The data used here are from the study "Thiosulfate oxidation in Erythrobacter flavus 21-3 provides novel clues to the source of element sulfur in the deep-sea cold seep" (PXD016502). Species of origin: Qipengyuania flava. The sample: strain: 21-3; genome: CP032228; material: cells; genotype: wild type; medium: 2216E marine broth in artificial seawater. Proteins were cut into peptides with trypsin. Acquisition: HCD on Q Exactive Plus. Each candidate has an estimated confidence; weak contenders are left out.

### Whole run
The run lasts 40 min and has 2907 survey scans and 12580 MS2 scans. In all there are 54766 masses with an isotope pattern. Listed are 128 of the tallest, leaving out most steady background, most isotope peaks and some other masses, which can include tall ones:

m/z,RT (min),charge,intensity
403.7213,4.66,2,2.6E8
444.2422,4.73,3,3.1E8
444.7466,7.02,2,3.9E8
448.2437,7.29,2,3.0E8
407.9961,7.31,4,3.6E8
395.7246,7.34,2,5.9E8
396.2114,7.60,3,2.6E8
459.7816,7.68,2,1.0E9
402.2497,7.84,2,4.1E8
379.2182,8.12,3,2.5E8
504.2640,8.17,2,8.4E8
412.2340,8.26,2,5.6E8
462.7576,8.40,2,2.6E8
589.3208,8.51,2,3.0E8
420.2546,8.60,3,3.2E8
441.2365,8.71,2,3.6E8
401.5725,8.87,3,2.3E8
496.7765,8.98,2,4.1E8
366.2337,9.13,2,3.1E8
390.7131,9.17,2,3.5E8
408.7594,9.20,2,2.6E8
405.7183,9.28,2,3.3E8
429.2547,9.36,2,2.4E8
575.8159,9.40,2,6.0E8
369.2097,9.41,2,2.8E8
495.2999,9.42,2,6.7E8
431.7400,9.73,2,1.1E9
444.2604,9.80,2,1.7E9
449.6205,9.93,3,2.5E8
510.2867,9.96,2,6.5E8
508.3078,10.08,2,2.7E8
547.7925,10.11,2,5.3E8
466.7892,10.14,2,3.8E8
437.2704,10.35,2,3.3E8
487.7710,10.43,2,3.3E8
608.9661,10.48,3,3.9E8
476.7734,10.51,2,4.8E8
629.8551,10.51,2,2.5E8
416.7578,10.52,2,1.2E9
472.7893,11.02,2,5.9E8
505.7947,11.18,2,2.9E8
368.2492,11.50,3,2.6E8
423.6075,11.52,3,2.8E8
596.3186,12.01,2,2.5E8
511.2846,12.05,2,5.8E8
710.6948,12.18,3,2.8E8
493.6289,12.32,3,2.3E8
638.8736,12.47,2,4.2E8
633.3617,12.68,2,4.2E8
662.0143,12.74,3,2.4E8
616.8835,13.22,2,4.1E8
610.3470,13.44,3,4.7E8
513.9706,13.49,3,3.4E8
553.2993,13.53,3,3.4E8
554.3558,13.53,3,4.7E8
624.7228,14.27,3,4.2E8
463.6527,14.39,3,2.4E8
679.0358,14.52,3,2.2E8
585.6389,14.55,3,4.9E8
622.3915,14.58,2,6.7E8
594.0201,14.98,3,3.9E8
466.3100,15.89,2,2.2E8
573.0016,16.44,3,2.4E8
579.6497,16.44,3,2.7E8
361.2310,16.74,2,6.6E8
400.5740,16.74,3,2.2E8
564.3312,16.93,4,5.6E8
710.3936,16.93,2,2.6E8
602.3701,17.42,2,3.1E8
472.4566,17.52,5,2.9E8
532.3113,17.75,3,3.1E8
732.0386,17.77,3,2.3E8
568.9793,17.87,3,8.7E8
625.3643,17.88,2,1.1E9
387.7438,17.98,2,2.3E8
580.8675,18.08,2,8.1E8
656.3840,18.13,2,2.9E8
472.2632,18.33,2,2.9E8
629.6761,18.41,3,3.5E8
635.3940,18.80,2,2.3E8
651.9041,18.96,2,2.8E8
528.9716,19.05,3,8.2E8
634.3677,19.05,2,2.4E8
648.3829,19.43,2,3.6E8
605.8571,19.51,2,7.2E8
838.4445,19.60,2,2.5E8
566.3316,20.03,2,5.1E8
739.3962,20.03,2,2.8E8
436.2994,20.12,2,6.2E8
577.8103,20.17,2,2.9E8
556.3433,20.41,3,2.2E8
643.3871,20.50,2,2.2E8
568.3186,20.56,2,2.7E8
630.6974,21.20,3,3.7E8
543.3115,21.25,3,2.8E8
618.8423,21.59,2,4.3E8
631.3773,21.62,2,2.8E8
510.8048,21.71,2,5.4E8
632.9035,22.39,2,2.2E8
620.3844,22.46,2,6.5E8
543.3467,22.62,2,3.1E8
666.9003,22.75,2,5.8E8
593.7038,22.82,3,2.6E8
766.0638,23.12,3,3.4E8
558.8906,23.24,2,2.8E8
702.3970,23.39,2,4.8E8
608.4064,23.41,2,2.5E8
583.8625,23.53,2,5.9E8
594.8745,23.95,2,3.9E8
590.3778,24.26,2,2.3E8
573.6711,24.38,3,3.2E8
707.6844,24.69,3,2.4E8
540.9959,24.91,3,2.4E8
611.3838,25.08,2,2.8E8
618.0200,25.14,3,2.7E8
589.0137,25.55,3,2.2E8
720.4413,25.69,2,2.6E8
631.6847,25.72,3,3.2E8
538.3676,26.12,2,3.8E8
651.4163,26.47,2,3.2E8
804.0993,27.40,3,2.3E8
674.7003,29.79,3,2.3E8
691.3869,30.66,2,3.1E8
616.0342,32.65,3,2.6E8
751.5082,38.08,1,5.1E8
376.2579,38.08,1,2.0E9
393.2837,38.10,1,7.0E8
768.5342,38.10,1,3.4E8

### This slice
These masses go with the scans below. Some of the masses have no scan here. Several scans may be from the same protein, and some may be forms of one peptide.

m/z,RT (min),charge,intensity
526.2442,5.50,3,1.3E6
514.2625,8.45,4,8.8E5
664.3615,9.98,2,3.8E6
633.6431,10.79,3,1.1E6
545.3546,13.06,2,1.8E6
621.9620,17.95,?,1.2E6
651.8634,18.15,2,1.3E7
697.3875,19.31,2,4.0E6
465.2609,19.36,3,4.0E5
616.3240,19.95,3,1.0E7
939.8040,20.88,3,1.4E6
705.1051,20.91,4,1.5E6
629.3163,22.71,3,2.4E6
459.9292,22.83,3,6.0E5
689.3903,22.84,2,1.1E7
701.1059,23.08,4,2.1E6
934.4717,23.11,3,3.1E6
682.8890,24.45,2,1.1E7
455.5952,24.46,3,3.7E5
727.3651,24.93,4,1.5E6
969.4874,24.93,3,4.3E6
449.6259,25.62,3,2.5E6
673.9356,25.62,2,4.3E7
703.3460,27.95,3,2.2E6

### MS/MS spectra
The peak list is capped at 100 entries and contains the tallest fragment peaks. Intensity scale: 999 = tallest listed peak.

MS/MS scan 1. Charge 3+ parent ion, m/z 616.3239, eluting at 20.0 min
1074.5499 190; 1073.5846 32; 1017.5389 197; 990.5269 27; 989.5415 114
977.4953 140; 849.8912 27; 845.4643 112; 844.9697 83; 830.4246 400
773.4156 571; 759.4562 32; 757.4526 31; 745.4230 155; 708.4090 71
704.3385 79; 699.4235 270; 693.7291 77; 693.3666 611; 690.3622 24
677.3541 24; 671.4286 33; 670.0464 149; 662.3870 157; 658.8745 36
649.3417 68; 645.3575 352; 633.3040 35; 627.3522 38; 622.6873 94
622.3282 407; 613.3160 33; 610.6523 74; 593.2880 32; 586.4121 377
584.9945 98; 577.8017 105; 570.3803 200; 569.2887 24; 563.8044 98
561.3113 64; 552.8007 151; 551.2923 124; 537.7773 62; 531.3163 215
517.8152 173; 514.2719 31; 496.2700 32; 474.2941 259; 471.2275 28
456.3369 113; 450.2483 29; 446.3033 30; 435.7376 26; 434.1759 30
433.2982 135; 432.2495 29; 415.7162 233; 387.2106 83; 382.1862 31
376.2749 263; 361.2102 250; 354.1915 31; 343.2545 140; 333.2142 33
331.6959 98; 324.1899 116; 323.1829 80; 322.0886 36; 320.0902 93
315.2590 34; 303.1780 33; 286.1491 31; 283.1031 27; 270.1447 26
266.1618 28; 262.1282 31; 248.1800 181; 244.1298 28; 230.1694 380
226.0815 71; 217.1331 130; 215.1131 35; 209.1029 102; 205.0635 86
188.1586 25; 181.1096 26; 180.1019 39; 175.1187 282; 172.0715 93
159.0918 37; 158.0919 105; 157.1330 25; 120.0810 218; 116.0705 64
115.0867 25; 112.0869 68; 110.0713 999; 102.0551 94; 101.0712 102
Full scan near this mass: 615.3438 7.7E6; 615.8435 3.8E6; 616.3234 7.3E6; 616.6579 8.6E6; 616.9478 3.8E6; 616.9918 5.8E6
Sequence: [TMT6plex]-MIGNQPFHAATFAGR, 99%
Protein: UTP--glucose-1-phosphate uridylyltransferase (D0Y83_03940, A0A5P6N900, Qipengyuania flava)
Labelled peaks:
- imm(Q), 101.0712
- imm(H), 110.0713
- imm(R-NH3), 112.0869
- imm(F), 120.0810
- y1-NH3, 158.0919
- GN internal, 172.0715
- y1, 175.1187
- HA-CO internal, 181.1096
- HA internal, 209.1029
- y2-NH3, 215.1131
- whole tag, 230.1694
- AAT internal, 244.1298
- y3-NH3, 286.1491
- y3, 303.1780
- a1, 333.2142
- b1, 361.2102
- PFH internal, 382.1862
- y8++, 415.7162
- a2, 446.3033
- y4, 450.2483
- b2, 474.2941
- b3, 531.3163
- y10++, 537.7773
- y5, 551.2923
- b8-NH3++, 569.2887
- b8++, 577.8017
- y11-NH3++, 593.2880
- p-NH3+++, 610.6523
- b9++, 613.3160
- y6, 622.3282
- b4-H2O, 627.3522
- b4, 645.3575
- b11-H2O++, 690.3622
- y7, 693.3666
- a5, 745.4230
- b5, 773.4156
- y8, 830.4246
- y9, 977.4953
- a7, 989.5415
- b7, 1017.5389
- y10, 1074.5499

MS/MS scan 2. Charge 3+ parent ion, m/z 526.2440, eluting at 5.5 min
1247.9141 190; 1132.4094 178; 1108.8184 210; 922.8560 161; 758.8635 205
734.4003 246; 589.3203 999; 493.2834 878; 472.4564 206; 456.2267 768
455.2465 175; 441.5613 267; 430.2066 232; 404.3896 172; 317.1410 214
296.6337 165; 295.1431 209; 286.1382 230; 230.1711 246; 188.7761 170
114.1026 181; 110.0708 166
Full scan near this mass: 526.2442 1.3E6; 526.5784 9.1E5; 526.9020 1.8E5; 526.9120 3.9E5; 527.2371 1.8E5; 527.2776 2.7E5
Sequence: not identified

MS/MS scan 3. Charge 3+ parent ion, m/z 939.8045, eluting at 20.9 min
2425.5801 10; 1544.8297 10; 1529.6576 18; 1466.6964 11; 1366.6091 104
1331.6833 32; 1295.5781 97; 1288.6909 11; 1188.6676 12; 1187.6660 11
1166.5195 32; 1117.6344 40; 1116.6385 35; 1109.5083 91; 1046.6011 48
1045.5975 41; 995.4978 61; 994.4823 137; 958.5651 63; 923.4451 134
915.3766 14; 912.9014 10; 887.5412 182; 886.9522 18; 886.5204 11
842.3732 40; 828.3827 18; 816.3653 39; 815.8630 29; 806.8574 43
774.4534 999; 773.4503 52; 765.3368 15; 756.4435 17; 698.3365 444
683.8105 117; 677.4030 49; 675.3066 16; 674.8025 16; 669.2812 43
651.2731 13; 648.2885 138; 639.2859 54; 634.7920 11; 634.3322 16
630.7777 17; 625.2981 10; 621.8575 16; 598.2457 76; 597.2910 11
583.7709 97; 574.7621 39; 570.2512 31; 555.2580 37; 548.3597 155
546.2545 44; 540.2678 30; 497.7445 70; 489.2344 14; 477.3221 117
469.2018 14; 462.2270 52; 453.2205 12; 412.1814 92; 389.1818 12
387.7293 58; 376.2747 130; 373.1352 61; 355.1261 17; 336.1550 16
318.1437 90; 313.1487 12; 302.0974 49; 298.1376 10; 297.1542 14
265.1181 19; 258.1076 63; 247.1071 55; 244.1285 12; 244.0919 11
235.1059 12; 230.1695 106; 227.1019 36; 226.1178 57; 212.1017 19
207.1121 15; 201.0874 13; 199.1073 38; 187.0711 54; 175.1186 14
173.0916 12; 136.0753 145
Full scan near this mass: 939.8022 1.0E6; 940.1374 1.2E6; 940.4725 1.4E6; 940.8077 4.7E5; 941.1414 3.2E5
Sequence: [TMT6plex]-YM[Oxidation]GTPQADGEAYTAASAIPEATK[TMT6plex], 99%
Protein: Peptidase S9 (EKJ_19650, A0A3T1CJT4, Qipengyuania flava)
Labelled peaks:
- imm(Y), 136.0753
- TA internal, 173.0916
- AD internal, 187.0711
- TP internal, 199.1073
- EA internal, 201.0874
- AY-CO internal, 207.1121
- PQ internal, 226.1178
- PE internal, 227.1019
- whole tag, 230.1695
- AY internal, 235.1059
- ADG internal, 244.0919
- TAA internal, 244.1285
- YT-H2O internal, 247.1071
- GEA internal, 258.1076
- YT internal, 265.1181
- PQA internal, 297.1542
- PEA internal, 298.1376
- DGE internal, 302.0974
- AYT-H2O internal, 318.1437
- AYT internal, 336.1550
- ADGE internal, 373.1352
- y1, 376.2747
- y5++, 387.7293
- PQAD internal, 412.1814
- PQADG internal, 469.2018
- y2, 477.3221
- b2, 540.2678
- y3, 548.3597
- b3, 597.2910
- PQADGE internal, 598.2457
- y4, 677.4030
- b4, 698.3365
- y5-H2O, 756.4435
- y5, 774.4534
- y6, 887.5412
- b6, 923.4451
- y7, 958.5651
- b7, 994.4823
- y8, 1045.5975
- y8 isotope, 1046.6011
- b8, 1109.5083
- y9, 1116.6385
- y9 isotope, 1117.6344
- b9, 1166.5195
- y10, 1187.6660
- y10 isotope, 1188.6676
- b10, 1295.5781
- b11, 1366.6091
- b12, 1529.6576

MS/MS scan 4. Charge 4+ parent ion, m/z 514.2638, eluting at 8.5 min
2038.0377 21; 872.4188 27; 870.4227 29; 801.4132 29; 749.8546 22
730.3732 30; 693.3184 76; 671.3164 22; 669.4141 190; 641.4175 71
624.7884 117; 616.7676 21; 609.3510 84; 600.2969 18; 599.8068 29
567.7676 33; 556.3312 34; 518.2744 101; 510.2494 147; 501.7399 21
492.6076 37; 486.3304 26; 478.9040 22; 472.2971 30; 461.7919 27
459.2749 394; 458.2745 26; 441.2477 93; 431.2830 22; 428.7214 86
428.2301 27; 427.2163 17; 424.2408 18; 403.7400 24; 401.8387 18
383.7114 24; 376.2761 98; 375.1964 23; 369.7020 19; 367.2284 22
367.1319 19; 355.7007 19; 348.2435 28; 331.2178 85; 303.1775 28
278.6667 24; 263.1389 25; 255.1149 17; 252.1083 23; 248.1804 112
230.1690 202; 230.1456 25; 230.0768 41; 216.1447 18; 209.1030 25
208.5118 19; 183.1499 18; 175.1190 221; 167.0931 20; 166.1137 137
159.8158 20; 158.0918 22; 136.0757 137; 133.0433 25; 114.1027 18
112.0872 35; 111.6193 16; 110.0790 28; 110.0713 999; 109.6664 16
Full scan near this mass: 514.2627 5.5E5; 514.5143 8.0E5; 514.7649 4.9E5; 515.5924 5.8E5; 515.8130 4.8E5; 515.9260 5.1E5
Sequence: [TMT6plex]-TQPLHNDYPAANGDRR, 99%
Protein: Transcriptional regulator (EKJ_16920, A0A3T1CIL5, Qipengyuania flava)
Labelled peaks:
- imm(H), 110.0713
- imm(R-NH3), 112.0872
- imm(Y), 136.0757
- y1-NH3, 158.0918
- y2++, 166.1137
- y1, 175.1190
- ND internal, 230.0768
- whole tag, 230.1690
- HN internal, 252.1083
- b1, 331.2178
- b5++, 403.7400
- y8++, 428.7214
- a2, 431.2830
- b2, 459.2749
- y9-NH3++, 501.7399
- y9++, 510.2494
- b7++, 518.2744
- b3, 556.3312
- y10++, 567.7676
- b8++, 599.8068
- y11++, 624.7884
- a4, 641.4175
- b4, 669.4141
- y6-NH3, 671.3164
- y12++, 693.3184
- y13++, 749.8546

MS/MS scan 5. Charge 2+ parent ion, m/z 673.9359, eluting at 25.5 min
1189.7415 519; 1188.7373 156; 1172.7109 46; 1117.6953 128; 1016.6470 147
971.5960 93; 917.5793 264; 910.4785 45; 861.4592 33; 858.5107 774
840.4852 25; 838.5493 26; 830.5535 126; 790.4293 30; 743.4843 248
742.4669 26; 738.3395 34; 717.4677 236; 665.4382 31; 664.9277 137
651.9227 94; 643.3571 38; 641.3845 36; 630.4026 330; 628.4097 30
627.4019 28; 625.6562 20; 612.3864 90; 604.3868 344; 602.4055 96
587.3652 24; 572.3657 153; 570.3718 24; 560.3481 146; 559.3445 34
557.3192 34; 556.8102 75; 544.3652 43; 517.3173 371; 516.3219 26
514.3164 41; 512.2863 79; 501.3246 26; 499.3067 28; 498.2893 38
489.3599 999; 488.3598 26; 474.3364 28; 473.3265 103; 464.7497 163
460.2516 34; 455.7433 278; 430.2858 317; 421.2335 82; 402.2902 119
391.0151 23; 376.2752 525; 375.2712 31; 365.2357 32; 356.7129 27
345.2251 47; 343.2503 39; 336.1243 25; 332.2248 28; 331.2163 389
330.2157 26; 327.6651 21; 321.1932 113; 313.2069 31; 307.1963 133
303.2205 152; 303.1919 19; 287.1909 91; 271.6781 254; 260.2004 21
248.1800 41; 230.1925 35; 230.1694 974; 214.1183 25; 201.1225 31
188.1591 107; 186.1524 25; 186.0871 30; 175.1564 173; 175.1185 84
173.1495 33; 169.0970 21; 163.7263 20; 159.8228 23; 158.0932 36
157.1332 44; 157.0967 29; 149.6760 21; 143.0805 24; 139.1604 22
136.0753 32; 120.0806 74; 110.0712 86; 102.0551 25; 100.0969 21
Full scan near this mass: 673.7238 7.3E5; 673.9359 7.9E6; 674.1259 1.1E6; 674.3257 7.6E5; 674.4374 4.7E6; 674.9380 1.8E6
Sequence: [TMT6plex]-TVSLIDLK[TMT6plex], 99%
Protein: YncE family protein (D0Y83_12110, A0A5P6ND34, Qipengyuania flava)
Labelled peaks:
- SL internal, 201.1225
- whole tag, 230.1694
- a1, 303.2205
- b1, 331.2163
- y1, 376.2752
- a2, 402.2902
- b2, 430.2858
- y2, 489.3599
- b3-H2O, 499.3067
- b3, 517.3173
- y3-NH3, 587.3652
- a4, 602.4055
- y3, 604.3868
- b4-H2O, 612.3864
- b4, 630.4026
- p-H2O++, 664.9277
- y4, 717.4677
- b5, 743.4843
- y5, 830.5535
- b6, 858.5107
- y6, 917.5793
- b7, 971.5960
- y7, 1016.6470

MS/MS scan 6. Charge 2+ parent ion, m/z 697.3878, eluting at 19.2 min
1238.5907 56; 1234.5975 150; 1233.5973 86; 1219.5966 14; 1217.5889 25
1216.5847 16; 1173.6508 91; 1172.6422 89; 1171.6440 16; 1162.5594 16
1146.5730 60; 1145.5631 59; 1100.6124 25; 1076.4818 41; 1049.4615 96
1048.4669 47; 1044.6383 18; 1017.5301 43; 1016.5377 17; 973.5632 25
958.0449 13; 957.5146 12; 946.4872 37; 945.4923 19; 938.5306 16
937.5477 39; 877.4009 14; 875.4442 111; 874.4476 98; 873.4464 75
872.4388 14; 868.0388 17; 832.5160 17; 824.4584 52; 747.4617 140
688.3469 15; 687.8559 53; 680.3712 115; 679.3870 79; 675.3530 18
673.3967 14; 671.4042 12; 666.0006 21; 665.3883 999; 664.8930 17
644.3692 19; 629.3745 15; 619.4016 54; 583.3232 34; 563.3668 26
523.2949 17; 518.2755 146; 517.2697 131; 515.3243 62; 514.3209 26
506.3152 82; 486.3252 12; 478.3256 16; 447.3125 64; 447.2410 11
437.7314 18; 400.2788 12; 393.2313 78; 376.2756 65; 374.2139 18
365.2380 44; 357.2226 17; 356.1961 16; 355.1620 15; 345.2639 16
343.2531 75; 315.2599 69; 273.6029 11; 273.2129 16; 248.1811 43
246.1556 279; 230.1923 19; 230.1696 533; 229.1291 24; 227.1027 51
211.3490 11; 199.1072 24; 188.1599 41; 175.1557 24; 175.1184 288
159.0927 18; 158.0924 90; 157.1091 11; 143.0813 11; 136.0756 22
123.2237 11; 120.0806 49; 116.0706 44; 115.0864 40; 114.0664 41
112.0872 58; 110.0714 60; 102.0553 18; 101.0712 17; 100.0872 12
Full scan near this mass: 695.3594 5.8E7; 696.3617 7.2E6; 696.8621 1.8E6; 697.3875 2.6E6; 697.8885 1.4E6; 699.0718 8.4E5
Sequence: [TMT6plex]-YILQPEVM[Oxidation]R, 90%
Protein: UTP--glucose-1-phosphate uridylyltransferase (D0Y83_03940, A0A5P6N900, Qipengyuania flava)
Labelled peaks:
- imm(Q), 101.0712
- imm(E), 102.0553
- imm(R-NH3), 112.0872
- imm(Y), 136.0756
- y1-H2O, 157.1091
- y1-NH3, 158.0924
- y1, 175.1184
- whole tag, 230.1696
- y3-CH4SO, 357.2226
- a1, 365.2380
- b1, 393.2313
- a2, 478.3256
- b2, 506.3152
- y5-CH4SO, 583.3232
- b3, 619.4016
- p-CH4SO++, 665.3883
- b4, 747.4617
- y7-CH4SO, 824.4584
- y8-CH4SO, 937.5477
- b6, 973.5632

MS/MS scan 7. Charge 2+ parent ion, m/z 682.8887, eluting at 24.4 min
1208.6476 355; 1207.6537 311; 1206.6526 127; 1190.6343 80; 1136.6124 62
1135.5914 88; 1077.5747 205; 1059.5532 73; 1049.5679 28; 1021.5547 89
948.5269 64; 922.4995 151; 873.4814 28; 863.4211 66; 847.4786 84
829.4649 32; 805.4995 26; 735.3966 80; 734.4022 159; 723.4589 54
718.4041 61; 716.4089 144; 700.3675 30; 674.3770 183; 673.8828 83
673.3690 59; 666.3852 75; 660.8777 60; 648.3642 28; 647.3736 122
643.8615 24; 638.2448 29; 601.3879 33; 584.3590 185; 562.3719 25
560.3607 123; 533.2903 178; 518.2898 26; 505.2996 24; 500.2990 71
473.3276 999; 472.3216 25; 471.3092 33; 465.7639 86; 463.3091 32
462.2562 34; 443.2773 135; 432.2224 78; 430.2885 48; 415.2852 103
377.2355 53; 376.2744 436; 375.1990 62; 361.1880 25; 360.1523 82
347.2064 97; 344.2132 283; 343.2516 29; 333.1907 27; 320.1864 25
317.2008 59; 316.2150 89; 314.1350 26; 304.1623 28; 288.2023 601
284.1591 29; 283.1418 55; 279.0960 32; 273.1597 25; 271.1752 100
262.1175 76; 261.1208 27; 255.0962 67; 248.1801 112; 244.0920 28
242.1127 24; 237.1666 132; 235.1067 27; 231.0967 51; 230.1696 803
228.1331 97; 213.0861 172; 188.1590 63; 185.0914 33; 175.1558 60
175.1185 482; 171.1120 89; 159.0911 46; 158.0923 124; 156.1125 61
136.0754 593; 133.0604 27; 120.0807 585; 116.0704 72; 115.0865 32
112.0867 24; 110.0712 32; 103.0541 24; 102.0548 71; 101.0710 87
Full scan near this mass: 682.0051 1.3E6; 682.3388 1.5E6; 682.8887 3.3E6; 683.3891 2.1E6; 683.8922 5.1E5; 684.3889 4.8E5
Sequence: [TMT6plex]-NVGFSLTEIR, 99%
Protein: Transcriptional regulator (EKJ_16920, A0A3T1CIL5, Qipengyuania flava)
Labelled peaks:
- imm(E), 102.0548
- imm(R-NH3), 112.0867
- imm(F), 120.0807
- y1-NH3, 158.0923
- y1, 175.1185
- whole tag, 230.1696
- y2-NH3, 271.1752
- y2, 288.2023
- VGF internal, 304.1623
- a1, 316.2150
- b1, 344.2132
- a2, 415.2852
- b2, 443.2773
- b3, 500.2990
- y4, 518.2898
- b4, 647.3736
- p-H2O++, 673.8828
- p-NH3++, 674.3770
- y6, 718.4041
- b5, 734.4022
- b6-H2O, 829.4649
- b6, 847.4786
- y8, 922.4995
- b7, 948.5269
- y9, 1021.5547
- b8-H2O, 1059.5532
- b8, 1077.5747

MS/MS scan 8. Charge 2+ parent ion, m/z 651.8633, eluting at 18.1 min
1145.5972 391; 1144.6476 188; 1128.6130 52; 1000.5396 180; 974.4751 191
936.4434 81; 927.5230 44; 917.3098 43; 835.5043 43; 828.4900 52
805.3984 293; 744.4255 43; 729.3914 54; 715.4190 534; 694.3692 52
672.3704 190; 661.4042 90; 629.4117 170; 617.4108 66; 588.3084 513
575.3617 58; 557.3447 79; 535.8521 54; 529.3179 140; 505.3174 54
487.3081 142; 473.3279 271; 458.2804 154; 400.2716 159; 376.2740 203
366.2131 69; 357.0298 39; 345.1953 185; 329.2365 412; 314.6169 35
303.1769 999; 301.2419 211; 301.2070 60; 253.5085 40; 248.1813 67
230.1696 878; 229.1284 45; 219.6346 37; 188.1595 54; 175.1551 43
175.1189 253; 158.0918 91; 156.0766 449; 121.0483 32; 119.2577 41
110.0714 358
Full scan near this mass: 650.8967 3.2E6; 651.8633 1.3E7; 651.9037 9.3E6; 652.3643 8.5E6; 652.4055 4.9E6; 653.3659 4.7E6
Sequence: [TMT6plex]-VASIDLGDGAR, 99%
Protein: YncE family protein (D0Y83_12110, A0A5P6ND34, Qipengyuania flava)
Labelled peaks:
- y1-NH3, 158.0918
- y1, 175.1189
- y2-NH3, 229.1284
- whole tag, 230.1696
- a1, 301.2419
- y3, 303.1769
- b1, 329.2365
- b2, 400.2716
- b3, 487.3081
- y6, 588.3084
- b5, 715.4190
- b6, 828.4900
- y10, 974.4751
- b8, 1000.5396
- b10, 1128.6130

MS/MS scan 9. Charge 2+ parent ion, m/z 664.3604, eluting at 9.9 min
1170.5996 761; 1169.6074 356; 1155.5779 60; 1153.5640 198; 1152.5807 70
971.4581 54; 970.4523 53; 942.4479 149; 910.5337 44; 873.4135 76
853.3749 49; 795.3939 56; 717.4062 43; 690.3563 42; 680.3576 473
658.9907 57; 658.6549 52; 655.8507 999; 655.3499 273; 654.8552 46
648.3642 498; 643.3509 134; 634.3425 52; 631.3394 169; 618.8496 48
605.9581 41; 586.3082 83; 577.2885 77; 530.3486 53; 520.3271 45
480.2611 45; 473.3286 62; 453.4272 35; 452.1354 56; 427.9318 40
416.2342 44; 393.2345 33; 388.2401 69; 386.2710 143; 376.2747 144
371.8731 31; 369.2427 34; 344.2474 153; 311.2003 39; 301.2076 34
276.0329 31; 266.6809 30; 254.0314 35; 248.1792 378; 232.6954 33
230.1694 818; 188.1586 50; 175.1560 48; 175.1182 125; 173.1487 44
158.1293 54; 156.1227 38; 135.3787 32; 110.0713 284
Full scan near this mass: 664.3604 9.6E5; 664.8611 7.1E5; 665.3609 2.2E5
Sequence: [TMT6plex]-RFDC[Carbamidomethyl]GSK[TMT6plex], 80%; or something else, 20%
Protein: UTP--glucose-1-phosphate uridylyltransferase (D0Y83_03940, A0A5P6N900, Qipengyuania flava), if the peptide is right
Labelled peaks:
- whole tag, 230.1694
- y1, 376.2747
- b1, 386.2710
- y3, 520.3271
- b3-NH3, 631.3394
- b3, 648.3642
- p-H2O++, 655.3499
- p-NH3++, 655.8507
- y4, 680.3576
- y6, 942.4479

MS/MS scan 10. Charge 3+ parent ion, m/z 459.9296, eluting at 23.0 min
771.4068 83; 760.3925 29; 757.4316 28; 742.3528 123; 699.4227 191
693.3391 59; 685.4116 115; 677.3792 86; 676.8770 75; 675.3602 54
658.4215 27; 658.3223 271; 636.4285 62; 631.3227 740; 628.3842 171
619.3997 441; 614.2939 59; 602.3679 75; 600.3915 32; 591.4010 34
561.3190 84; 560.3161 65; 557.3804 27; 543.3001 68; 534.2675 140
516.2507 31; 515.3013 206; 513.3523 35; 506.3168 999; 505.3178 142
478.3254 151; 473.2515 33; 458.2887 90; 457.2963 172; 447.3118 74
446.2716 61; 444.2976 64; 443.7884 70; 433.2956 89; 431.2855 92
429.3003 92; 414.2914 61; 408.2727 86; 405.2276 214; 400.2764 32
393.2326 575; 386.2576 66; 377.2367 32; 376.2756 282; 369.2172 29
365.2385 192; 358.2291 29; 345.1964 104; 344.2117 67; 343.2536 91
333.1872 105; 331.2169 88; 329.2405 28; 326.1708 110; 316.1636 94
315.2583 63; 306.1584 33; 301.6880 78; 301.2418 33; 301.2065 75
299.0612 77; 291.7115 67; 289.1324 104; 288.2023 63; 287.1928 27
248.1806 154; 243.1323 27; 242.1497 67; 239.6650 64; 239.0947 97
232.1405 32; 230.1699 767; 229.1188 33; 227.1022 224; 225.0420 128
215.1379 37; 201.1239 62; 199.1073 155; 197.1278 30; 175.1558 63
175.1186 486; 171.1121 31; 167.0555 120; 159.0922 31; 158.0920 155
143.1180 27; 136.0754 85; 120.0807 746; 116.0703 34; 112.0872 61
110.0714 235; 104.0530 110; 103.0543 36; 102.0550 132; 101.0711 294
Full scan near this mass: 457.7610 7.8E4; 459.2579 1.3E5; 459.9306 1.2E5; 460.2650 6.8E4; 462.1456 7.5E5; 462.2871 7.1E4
Against scan 6, the neutral mass is about 15.99 Da lighter. The peaks in common include scan 6's b1, b2, b3 and y1.
Sequence: [TMT6plex]-YILQPEVMR, 99%
Protein: UTP--glucose-1-phosphate uridylyltransferase (D0Y83_03940, A0A5P6N900, Qipengyuania flava)
Labelled peaks:
- imm(Q), 101.0711
- imm(E), 102.0550
- imm(M), 104.0530
- imm(R-NH3), 112.0872
- imm(Y), 136.0754
- y1-NH3, 158.0920
- y1, 175.1186
- whole tag, 230.1699
- y2-NH3, 289.1324
- y2, 306.1584
- y5++, 316.1636
- PEV internal, 326.1708
- a1, 365.2385
- b1, 393.2326
- y3, 405.2276
- a2, 478.3254
- b2, 506.3168
- y4, 534.2675
- a3, 591.4010
- y5-NH3, 614.2939
- b3, 619.3997
- y5, 631.3227
- y6-NH3, 742.3528

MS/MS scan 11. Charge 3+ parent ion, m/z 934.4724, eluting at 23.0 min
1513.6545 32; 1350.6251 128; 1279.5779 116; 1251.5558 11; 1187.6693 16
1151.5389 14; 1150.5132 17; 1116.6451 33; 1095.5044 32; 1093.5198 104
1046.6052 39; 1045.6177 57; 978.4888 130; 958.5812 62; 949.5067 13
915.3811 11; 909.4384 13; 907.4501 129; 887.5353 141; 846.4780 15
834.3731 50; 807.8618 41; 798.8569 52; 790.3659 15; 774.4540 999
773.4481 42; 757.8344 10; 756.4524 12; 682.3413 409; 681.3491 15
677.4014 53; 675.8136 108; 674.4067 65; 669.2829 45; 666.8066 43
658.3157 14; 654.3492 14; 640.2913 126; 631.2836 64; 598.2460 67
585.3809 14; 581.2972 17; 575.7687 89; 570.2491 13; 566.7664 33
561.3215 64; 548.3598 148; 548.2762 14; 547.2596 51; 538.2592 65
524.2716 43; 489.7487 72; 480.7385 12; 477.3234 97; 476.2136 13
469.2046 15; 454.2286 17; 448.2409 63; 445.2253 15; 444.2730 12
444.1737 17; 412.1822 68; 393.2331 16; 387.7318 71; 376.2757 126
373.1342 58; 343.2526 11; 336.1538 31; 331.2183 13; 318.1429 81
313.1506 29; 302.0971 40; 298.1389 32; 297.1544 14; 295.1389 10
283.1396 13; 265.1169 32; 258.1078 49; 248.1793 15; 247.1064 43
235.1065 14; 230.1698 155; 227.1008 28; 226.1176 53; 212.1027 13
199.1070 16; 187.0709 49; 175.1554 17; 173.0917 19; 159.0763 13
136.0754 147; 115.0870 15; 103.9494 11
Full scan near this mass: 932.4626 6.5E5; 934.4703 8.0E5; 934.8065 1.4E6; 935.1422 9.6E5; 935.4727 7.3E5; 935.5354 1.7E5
Compared with scan 3, this peptide measures about 16.00 Da lighter. Recurring here: scan 3's y4, y5, y5++, y6, y7, y8, y9 and y10. Moved by the same mass: that scan's b2 to 524.2716, b3 to 581.2972, b4 to 682.3413, b6 to 907.4501, b7 to 978.4888.
Sequence: [TMT6plex]-YMGTPQADGEAYTAASAIPEATK[TMT6plex], 99%
Protein: Peptidase S9 (EKJ_19650, A0A3T1CJT4, Qipengyuania flava)
Labelled peaks:
- imm(Y), 136.0754
- GT internal, 159.0763
- TA internal, 173.0917
- AD internal, 187.0709
- TP internal, 199.1070
- PQ internal, 226.1176
- PE internal, 227.1008
- whole tag, 230.1698
- AY internal, 235.1065
- YT-H2O internal, 247.1064
- GEA internal, 258.1078
- YT internal, 265.1169
- PQA internal, 297.1544
- PEA internal, 298.1389
- DGE internal, 302.0971
- AYT-H2O internal, 318.1429
- AYT internal, 336.1538
- ADGE internal, 373.1342
- y1, 376.2757
- y5++, 387.7318
- b1, 393.2331
- PQAD internal, 412.1822
- y6++, 444.2730
- PQADG internal, 469.2046
- y2, 477.3234
- b2, 524.2716
- y3, 548.3598
- b3, 581.2972
- PQADGE internal, 598.2460
- a4, 654.3492
- y4, 677.4014
- b4, 682.3413
- y5-H2O, 756.4524
- y5, 774.4540
- y6, 887.5353
- b6, 907.4501
- y7, 958.5812
- b7, 978.4888
- y8, 1045.6177
- b8, 1093.5198
- y9, 1116.6451
- y10, 1187.6693
- b10, 1279.5779
- b11, 1350.6251

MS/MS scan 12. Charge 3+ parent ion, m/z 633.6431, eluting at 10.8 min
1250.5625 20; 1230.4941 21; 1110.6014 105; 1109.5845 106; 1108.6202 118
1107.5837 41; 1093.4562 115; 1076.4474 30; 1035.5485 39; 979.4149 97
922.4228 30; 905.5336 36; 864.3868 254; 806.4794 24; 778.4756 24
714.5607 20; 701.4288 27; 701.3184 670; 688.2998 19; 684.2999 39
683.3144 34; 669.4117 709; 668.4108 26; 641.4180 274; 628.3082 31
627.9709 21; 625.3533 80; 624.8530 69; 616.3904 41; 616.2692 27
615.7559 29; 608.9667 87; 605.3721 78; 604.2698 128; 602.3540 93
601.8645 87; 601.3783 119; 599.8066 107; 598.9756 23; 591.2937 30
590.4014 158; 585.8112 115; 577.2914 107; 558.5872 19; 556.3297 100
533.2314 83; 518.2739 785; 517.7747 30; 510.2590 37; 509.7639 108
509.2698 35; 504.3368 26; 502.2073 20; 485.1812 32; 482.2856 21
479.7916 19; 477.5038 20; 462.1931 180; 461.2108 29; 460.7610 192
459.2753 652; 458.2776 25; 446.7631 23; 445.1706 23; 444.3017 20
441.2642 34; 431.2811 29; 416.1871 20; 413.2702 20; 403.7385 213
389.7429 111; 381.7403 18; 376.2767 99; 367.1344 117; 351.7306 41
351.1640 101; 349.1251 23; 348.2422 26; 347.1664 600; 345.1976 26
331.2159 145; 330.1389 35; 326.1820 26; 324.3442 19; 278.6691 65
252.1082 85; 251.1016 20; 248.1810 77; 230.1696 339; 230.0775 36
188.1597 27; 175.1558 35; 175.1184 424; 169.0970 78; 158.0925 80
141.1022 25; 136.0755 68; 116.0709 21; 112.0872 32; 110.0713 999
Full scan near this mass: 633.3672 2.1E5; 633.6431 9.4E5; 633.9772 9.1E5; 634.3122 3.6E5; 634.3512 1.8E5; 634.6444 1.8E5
Against scan 4, the neutral mass is about 155.12 Da lighter. The peaks in common include that scan's b1, b2, b3, b4, b5++, b7++, b8++ and y1. Moved by the same mass, divided by the ion's charge: that scan's y8++ to 351.1640 (y7++ here), y12++ to 615.7559 (y11++ here).
Sequence: [TMT6plex]-TQPLHNDYPAAN[Deamidated]GDR, 99%
Protein: Transcriptional regulator (EKJ_16920, A0A3T1CIL5, Qipengyuania flava)
Labelled peaks:
- imm(H), 110.0713
- imm(R-NH3), 112.0872
- imm(Y), 136.0755
- PA-CO internal, 141.1022
- y1-NH3, 158.0925
- PA internal, 169.0970
- y1, 175.1184
- ND internal, 230.0775
- whole tag, 230.1696
- HN internal, 252.1082
- y3-NH3, 330.1389
- b1, 331.2159
- y3, 347.1664
- y7++, 351.1640
- HND internal, 367.1344
- b5++, 403.7385
- a2, 431.2811
- b2-H2O, 441.2642
- y4-NH3, 445.1706
- b2, 459.2753
- b6++, 460.7610
- y4, 462.1931
- b7-H2O++, 509.2698
- b7-NH3++, 509.7639
- b7++, 518.2739
- y5, 533.2314
- b3, 556.3297
- b8-NH3++, 591.2937
- b8++, 599.8066
- y6, 604.2698
- y11++, 615.7559
- p-NH3+++, 627.9709
- p-NH3+++ isotope, 628.3082
- a4, 641.4180
- b4, 669.4117
- y7-H2O, 683.3144
- y7-NH3, 684.2999
- y7, 701.3184
- a5, 778.4756
- b5, 806.4794
- y8, 864.3868
- y9, 979.4149
- b7, 1035.5485
- y10, 1093.4562

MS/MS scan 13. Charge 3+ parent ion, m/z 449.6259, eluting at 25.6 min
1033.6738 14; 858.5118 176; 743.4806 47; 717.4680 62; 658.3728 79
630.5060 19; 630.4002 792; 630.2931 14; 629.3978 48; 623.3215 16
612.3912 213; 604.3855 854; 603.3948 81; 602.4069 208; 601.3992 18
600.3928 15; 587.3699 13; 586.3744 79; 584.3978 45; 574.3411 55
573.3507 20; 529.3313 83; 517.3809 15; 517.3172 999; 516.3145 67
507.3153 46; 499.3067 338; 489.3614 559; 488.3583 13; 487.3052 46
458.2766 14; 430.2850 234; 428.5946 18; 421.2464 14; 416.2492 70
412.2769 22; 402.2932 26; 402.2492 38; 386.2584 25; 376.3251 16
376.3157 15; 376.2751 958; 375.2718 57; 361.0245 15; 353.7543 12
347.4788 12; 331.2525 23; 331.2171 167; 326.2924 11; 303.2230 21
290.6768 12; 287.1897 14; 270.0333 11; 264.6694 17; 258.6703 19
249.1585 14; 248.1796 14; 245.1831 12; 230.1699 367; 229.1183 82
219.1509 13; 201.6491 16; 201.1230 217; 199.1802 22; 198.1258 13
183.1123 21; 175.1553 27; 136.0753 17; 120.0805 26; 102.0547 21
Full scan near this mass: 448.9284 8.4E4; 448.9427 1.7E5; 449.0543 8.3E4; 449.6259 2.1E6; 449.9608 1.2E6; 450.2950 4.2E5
The same neutral mass as scan 5, in a different charge state and at about the same time. Shared peaks include scan 5's b3, b4, b5, b6, y1, y2, y3 and y4.
Sequence: [TMT6plex]-TVSLIDLK[TMT6plex], 99%
Protein: YncE family protein (D0Y83_12110, A0A5P6ND34, Qipengyuania flava)
Labelled peaks:
- SL-H2O internal, 183.1123
- SL internal, 201.1230
- ID internal, 229.1183
- whole tag, 230.1699
- y2++, 245.1831
- a1, 303.2230
- b1, 331.2171
- y1, 376.2751
- a2, 402.2932
- b2-H2O, 412.2769
- b2, 430.2850
- y2, 489.3614
- b3-H2O, 499.3067
- b3, 517.3172
- y3-H2O, 586.3744
- a4, 602.4069
- y3, 604.3855
- b4-H2O, 612.3912
- b4, 630.4002
- y4, 717.4680
- b5, 743.4806
- b6, 858.5118

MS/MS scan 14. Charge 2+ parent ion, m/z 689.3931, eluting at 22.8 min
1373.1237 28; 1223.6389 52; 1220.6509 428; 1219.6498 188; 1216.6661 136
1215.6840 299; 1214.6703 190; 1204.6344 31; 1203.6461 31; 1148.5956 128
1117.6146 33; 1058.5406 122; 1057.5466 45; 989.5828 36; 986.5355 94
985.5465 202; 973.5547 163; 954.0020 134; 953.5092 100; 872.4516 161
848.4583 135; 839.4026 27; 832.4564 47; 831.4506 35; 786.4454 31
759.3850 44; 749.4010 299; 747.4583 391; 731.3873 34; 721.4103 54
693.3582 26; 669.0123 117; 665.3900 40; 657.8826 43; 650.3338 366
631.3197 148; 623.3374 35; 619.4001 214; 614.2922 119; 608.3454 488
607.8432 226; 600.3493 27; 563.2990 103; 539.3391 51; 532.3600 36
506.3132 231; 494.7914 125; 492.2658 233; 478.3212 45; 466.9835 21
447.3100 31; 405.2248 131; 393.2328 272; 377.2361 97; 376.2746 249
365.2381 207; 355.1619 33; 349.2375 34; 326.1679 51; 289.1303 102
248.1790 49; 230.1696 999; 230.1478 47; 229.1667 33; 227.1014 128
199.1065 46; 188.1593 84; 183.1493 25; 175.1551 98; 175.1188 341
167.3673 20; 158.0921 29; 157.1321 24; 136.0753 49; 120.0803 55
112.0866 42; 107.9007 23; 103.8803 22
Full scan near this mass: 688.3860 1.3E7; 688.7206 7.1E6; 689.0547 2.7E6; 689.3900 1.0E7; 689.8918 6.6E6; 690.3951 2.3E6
The same neutral mass as scan 10, at another charge and at about the same time. Shared peaks include that scan's b1, b2, b3, y1, y3 and y5.
Sequence: [TMT6plex]-YILQPEVMR, 99%
Protein: UTP--glucose-1-phosphate uridylyltransferase (D0Y83_03940, A0A5P6N900, Qipengyuania flava)
Labelled peaks:
- imm(R-NH3), 112.0866
- imm(Y), 136.0753
- y1-NH3, 158.0921
- y1, 175.1188
- whole tag, 230.1696
- y2-NH3, 289.1303
- PEV internal, 326.1679
- QPE internal, 355.1619
- a1, 365.2381
- b1, 393.2328
- y3, 405.2248
- a2, 478.3212
- b2, 506.3132
- y5-NH3, 614.2922
- b3, 619.4001
- y5, 631.3197
- b4, 747.4583
- y6, 759.3850
- y7, 872.4516
- b6, 973.5547
- y8, 985.5465
- b8, 1203.6461

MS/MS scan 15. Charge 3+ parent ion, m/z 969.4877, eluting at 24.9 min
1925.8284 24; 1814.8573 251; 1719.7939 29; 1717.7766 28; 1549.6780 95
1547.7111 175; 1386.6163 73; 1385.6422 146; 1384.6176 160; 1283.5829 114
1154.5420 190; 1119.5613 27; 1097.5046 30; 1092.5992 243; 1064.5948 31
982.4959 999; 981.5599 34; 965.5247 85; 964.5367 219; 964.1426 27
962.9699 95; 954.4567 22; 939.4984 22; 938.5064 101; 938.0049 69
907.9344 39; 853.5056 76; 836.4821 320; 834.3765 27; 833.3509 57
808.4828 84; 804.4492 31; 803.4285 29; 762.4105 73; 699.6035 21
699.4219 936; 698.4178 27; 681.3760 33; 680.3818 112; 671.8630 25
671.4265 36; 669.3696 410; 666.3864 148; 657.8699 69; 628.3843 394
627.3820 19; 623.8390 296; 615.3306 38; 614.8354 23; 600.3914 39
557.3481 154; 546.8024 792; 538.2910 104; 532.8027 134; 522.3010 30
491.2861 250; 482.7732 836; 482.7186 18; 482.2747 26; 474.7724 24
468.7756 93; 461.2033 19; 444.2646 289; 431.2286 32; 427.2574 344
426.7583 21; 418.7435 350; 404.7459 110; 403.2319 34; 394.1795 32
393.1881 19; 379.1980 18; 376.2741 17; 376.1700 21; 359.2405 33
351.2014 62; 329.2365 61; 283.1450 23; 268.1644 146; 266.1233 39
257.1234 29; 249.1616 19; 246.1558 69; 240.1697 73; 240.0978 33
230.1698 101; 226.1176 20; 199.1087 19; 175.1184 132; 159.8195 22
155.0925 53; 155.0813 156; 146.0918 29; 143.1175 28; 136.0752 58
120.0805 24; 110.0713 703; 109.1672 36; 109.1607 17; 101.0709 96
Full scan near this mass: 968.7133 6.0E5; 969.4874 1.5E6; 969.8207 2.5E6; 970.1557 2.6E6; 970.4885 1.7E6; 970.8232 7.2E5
Sequence: [TMT6plex]-VDLAAHQQPGIYTEGDPTDFYLAR, 99%
Protein: Peptidase S9 (EKJ_19650, A0A3T1CJT4, Qipengyuania flava)
Labelled peaks:
- imm(Q), 101.0709
- imm(H), 110.0713
- imm(F), 120.0805
- imm(Y), 136.0752
- PG internal, 155.0813
- y1, 175.1184
- PT internal, 199.1087
- QP internal, 226.1176
- whole tag, 230.1698
- y2, 246.1558
- QQ internal, 257.1234
- HQ internal, 266.1233
- PGI internal, 268.1644
- b1, 329.2365
- y3, 359.2405
- HQQ internal, 394.1795
- b6++, 418.7435
- PGIY internal, 431.2286
- b2, 444.2646
- PTDF internal, 461.2033
- b7++, 482.7732
- y4, 522.3010
- b8-NH3++, 538.2910
- b8++, 546.8024
- b3, 557.3481
- a4, 600.3914
- b10-H2O++, 614.8354
- b10-NH3++, 615.3306
- b10++, 623.8390
- b4, 628.3843
- y5, 669.3696
- a5, 671.4265
- b11-NH3++, 671.8630
- b11++, 680.3818
- b5, 699.4219
- b13-H2O++, 803.4285
- a6, 808.4828
- b6, 836.4821
- y16++, 907.9344
- b16-NH3++, 954.4567
- b16++, 962.9699
- b7, 964.5367
- y8, 982.4959
- a8, 1064.5948
- b8, 1092.5992
- y10, 1154.5420
- y11, 1283.5829
- y12, 1384.6176
- y13, 1547.7111
- y16, 1814.8573

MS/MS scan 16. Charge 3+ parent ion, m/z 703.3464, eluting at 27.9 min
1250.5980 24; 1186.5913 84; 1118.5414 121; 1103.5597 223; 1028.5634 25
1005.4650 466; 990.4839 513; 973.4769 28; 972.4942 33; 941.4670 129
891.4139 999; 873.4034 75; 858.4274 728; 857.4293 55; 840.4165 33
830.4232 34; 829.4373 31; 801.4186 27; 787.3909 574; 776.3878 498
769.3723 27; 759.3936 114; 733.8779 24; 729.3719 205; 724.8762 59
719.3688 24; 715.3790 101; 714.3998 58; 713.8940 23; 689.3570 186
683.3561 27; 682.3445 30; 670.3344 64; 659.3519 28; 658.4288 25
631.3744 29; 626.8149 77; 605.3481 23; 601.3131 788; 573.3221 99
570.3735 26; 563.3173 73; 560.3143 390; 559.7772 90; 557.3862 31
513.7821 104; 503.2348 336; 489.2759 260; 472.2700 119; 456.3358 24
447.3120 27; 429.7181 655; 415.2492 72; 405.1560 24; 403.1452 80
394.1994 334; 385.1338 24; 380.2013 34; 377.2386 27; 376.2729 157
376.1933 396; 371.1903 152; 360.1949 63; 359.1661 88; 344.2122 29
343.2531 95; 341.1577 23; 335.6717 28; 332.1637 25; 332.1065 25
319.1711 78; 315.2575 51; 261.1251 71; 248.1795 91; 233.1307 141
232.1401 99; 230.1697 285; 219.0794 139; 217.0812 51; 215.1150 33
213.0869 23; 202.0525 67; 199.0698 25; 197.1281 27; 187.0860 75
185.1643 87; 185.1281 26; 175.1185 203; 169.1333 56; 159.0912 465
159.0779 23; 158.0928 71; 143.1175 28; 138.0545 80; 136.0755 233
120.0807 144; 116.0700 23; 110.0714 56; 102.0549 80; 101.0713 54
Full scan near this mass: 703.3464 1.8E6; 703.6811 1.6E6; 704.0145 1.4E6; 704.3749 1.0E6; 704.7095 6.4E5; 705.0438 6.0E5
Sequence: [TMT6plex]-NAGEWAM[Oxidation]LVDSEALGSGR, 99%
Protein: Peptidase S9 (EKJ_19650, A0A3T1CJT4, Qipengyuania flava)
Labelled peaks:
- imm(E), 102.0549
- y1-NH3, 158.0928
- imm(W), 159.0912
- y1, 175.1185
- AL internal, 185.1281
- SE-H2O internal, 199.0698
- y2-NH3, 215.1150
- SE internal, 217.0812
- AM[Oxidation] internal, 219.0794
- whole tag, 230.1697
- y2, 232.1401
- M[Oxidation]L-CO internal, 233.1307
- M[Oxidation]L internal, 261.1251
- y3, 319.1711
- DSE internal, 332.1065
- AM[Oxidation]L internal, 332.1637
- b1, 344.2122
- y4-NH3, 359.1661
- M[Oxidation]LV internal, 360.1949
- EALG internal, 371.1903
- y4, 376.1933
- DSEA internal, 403.1452
- WAM[Oxidation] internal, 405.1560
- b2, 415.2492
- b3, 472.2700
- y5, 489.2759
- y6, 560.3143
- a4, 573.3221
- b4, 601.3131
- y7, 689.3570
- a5, 759.3936
- y8, 776.3878
- b5, 787.3909
- b6-H2O, 840.4165
- b6, 858.4274
- y9-H2O, 873.4034
- y9, 891.4139
- b7-CH4SO, 941.4670
- y10, 990.4839
- b7, 1005.4650
- y11, 1103.5597
- b8, 1118.5414
- y12, 1250.5980

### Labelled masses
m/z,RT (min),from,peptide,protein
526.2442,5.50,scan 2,unlabelled,-
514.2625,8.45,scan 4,[TMT6plex]-TQPLHNDYPAANGDRR,Transcriptional regulator (A0A3T1CIL5)
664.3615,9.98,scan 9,[TMT6plex]-RFDC[Carbamidomethyl]GSK[TMT6plex] (uncertain),"UTP--glucose-1-phosphate uridylyltransferase (A0A5P6N900), if the peptide is right"
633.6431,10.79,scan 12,[TMT6plex]-TQPLHNDYPAAN[Deamidated]GDR,Transcriptional regulator (A0A3T1CIL5)
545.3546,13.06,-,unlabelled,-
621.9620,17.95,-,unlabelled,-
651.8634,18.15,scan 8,[TMT6plex]-VASIDLGDGAR,YncE family protein (A0A5P6ND34)
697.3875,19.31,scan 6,[TMT6plex]-YILQPEVM[Oxidation]R,UTP--glucose-1-phosphate uridylyltransferase (A0A5P6N900)
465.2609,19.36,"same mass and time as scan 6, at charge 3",[TMT6plex]-YILQPEVM[Oxidation]R,UTP--glucose-1-phosphate uridylyltransferase (A0A5P6N900)
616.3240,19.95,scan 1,[TMT6plex]-MIGNQPFHAATFAGR,UTP--glucose-1-phosphate uridylyltransferase (A0A5P6N900)
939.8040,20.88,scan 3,[TMT6plex]-YM[Oxidation]GTPQADGEAYTAASAIPEATK[TMT6plex],Peptidase S9 (A0A3T1CJT4)
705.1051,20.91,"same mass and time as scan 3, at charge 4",[TMT6plex]-YM[Oxidation]GTPQADGEAYTAASAIPEATK[TMT6plex],Peptidase S9 (A0A3T1CJT4)
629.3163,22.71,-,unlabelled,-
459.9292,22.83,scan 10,[TMT6plex]-YILQPEVMR,UTP--glucose-1-phosphate uridylyltransferase (A0A5P6N900)
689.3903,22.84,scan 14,[TMT6plex]-YILQPEVMR,UTP--glucose-1-phosphate uridylyltransferase (A0A5P6N900)
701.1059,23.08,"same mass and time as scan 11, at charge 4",[TMT6plex]-YMGTPQADGEAYTAASAIPEATK[TMT6plex],Peptidase S9 (A0A3T1CJT4)
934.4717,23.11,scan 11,[TMT6plex]-YMGTPQADGEAYTAASAIPEATK[TMT6plex],Peptidase S9 (A0A3T1CJT4)
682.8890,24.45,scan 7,[TMT6plex]-NVGFSLTEIR,Transcriptional regulator (A0A3T1CIL5)
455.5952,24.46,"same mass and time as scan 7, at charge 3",[TMT6plex]-NVGFSLTEIR,Transcriptional regulator (A0A3T1CIL5)
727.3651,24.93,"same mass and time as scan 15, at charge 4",[TMT6plex]-VDLAAHQQPGIYTEGDPTDFYLAR,Peptidase S9 (A0A3T1CJT4)
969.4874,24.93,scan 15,[TMT6plex]-VDLAAHQQPGIYTEGDPTDFYLAR,Peptidase S9 (A0A3T1CJT4)
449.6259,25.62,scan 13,[TMT6plex]-TVSLIDLK[TMT6plex],YncE family protein (A0A5P6ND34)
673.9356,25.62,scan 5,[TMT6plex]-TVSLIDLK[TMT6plex],YncE family protein (A0A5P6ND34)
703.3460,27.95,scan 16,[TMT6plex]-NAGEWAM[Oxidation]LVDSEALGSGR,Peptidase S9 (A0A3T1CJT4)

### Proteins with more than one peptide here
- Scans 1, 6, 10 and 14: 2 peptides of UTP--glucose-1-phosphate uridylyltransferase (D0Y83_03940, A0A5P6N900, Qipengyuania flava). These scans cover residues 214-222 and 244-258 of its 296 residues. Scan 9 may belong here too.
- Scans 3, 11, 15 and 16: 3 peptides of Peptidase S9 (EKJ_19650, A0A3T1CJT4, Qipengyuania flava). These scans cover residues 82-99, 282-305 and 685-707 of its 780 residues.
- Scans 4, 7 and 12: 3 peptides of Transcriptional regulator (EKJ_16920, A0A3T1CIL5, Qipengyuania flava). These scans cover residues 5-20 and 89-98 of its 155 residues.
- Scans 5, 8 and 13: 2 peptides of YncE family protein (D0Y83_12110, A0A5P6ND34, Qipengyuania flava). These scans cover residues 102-112 and 177-184 of its 338 residues.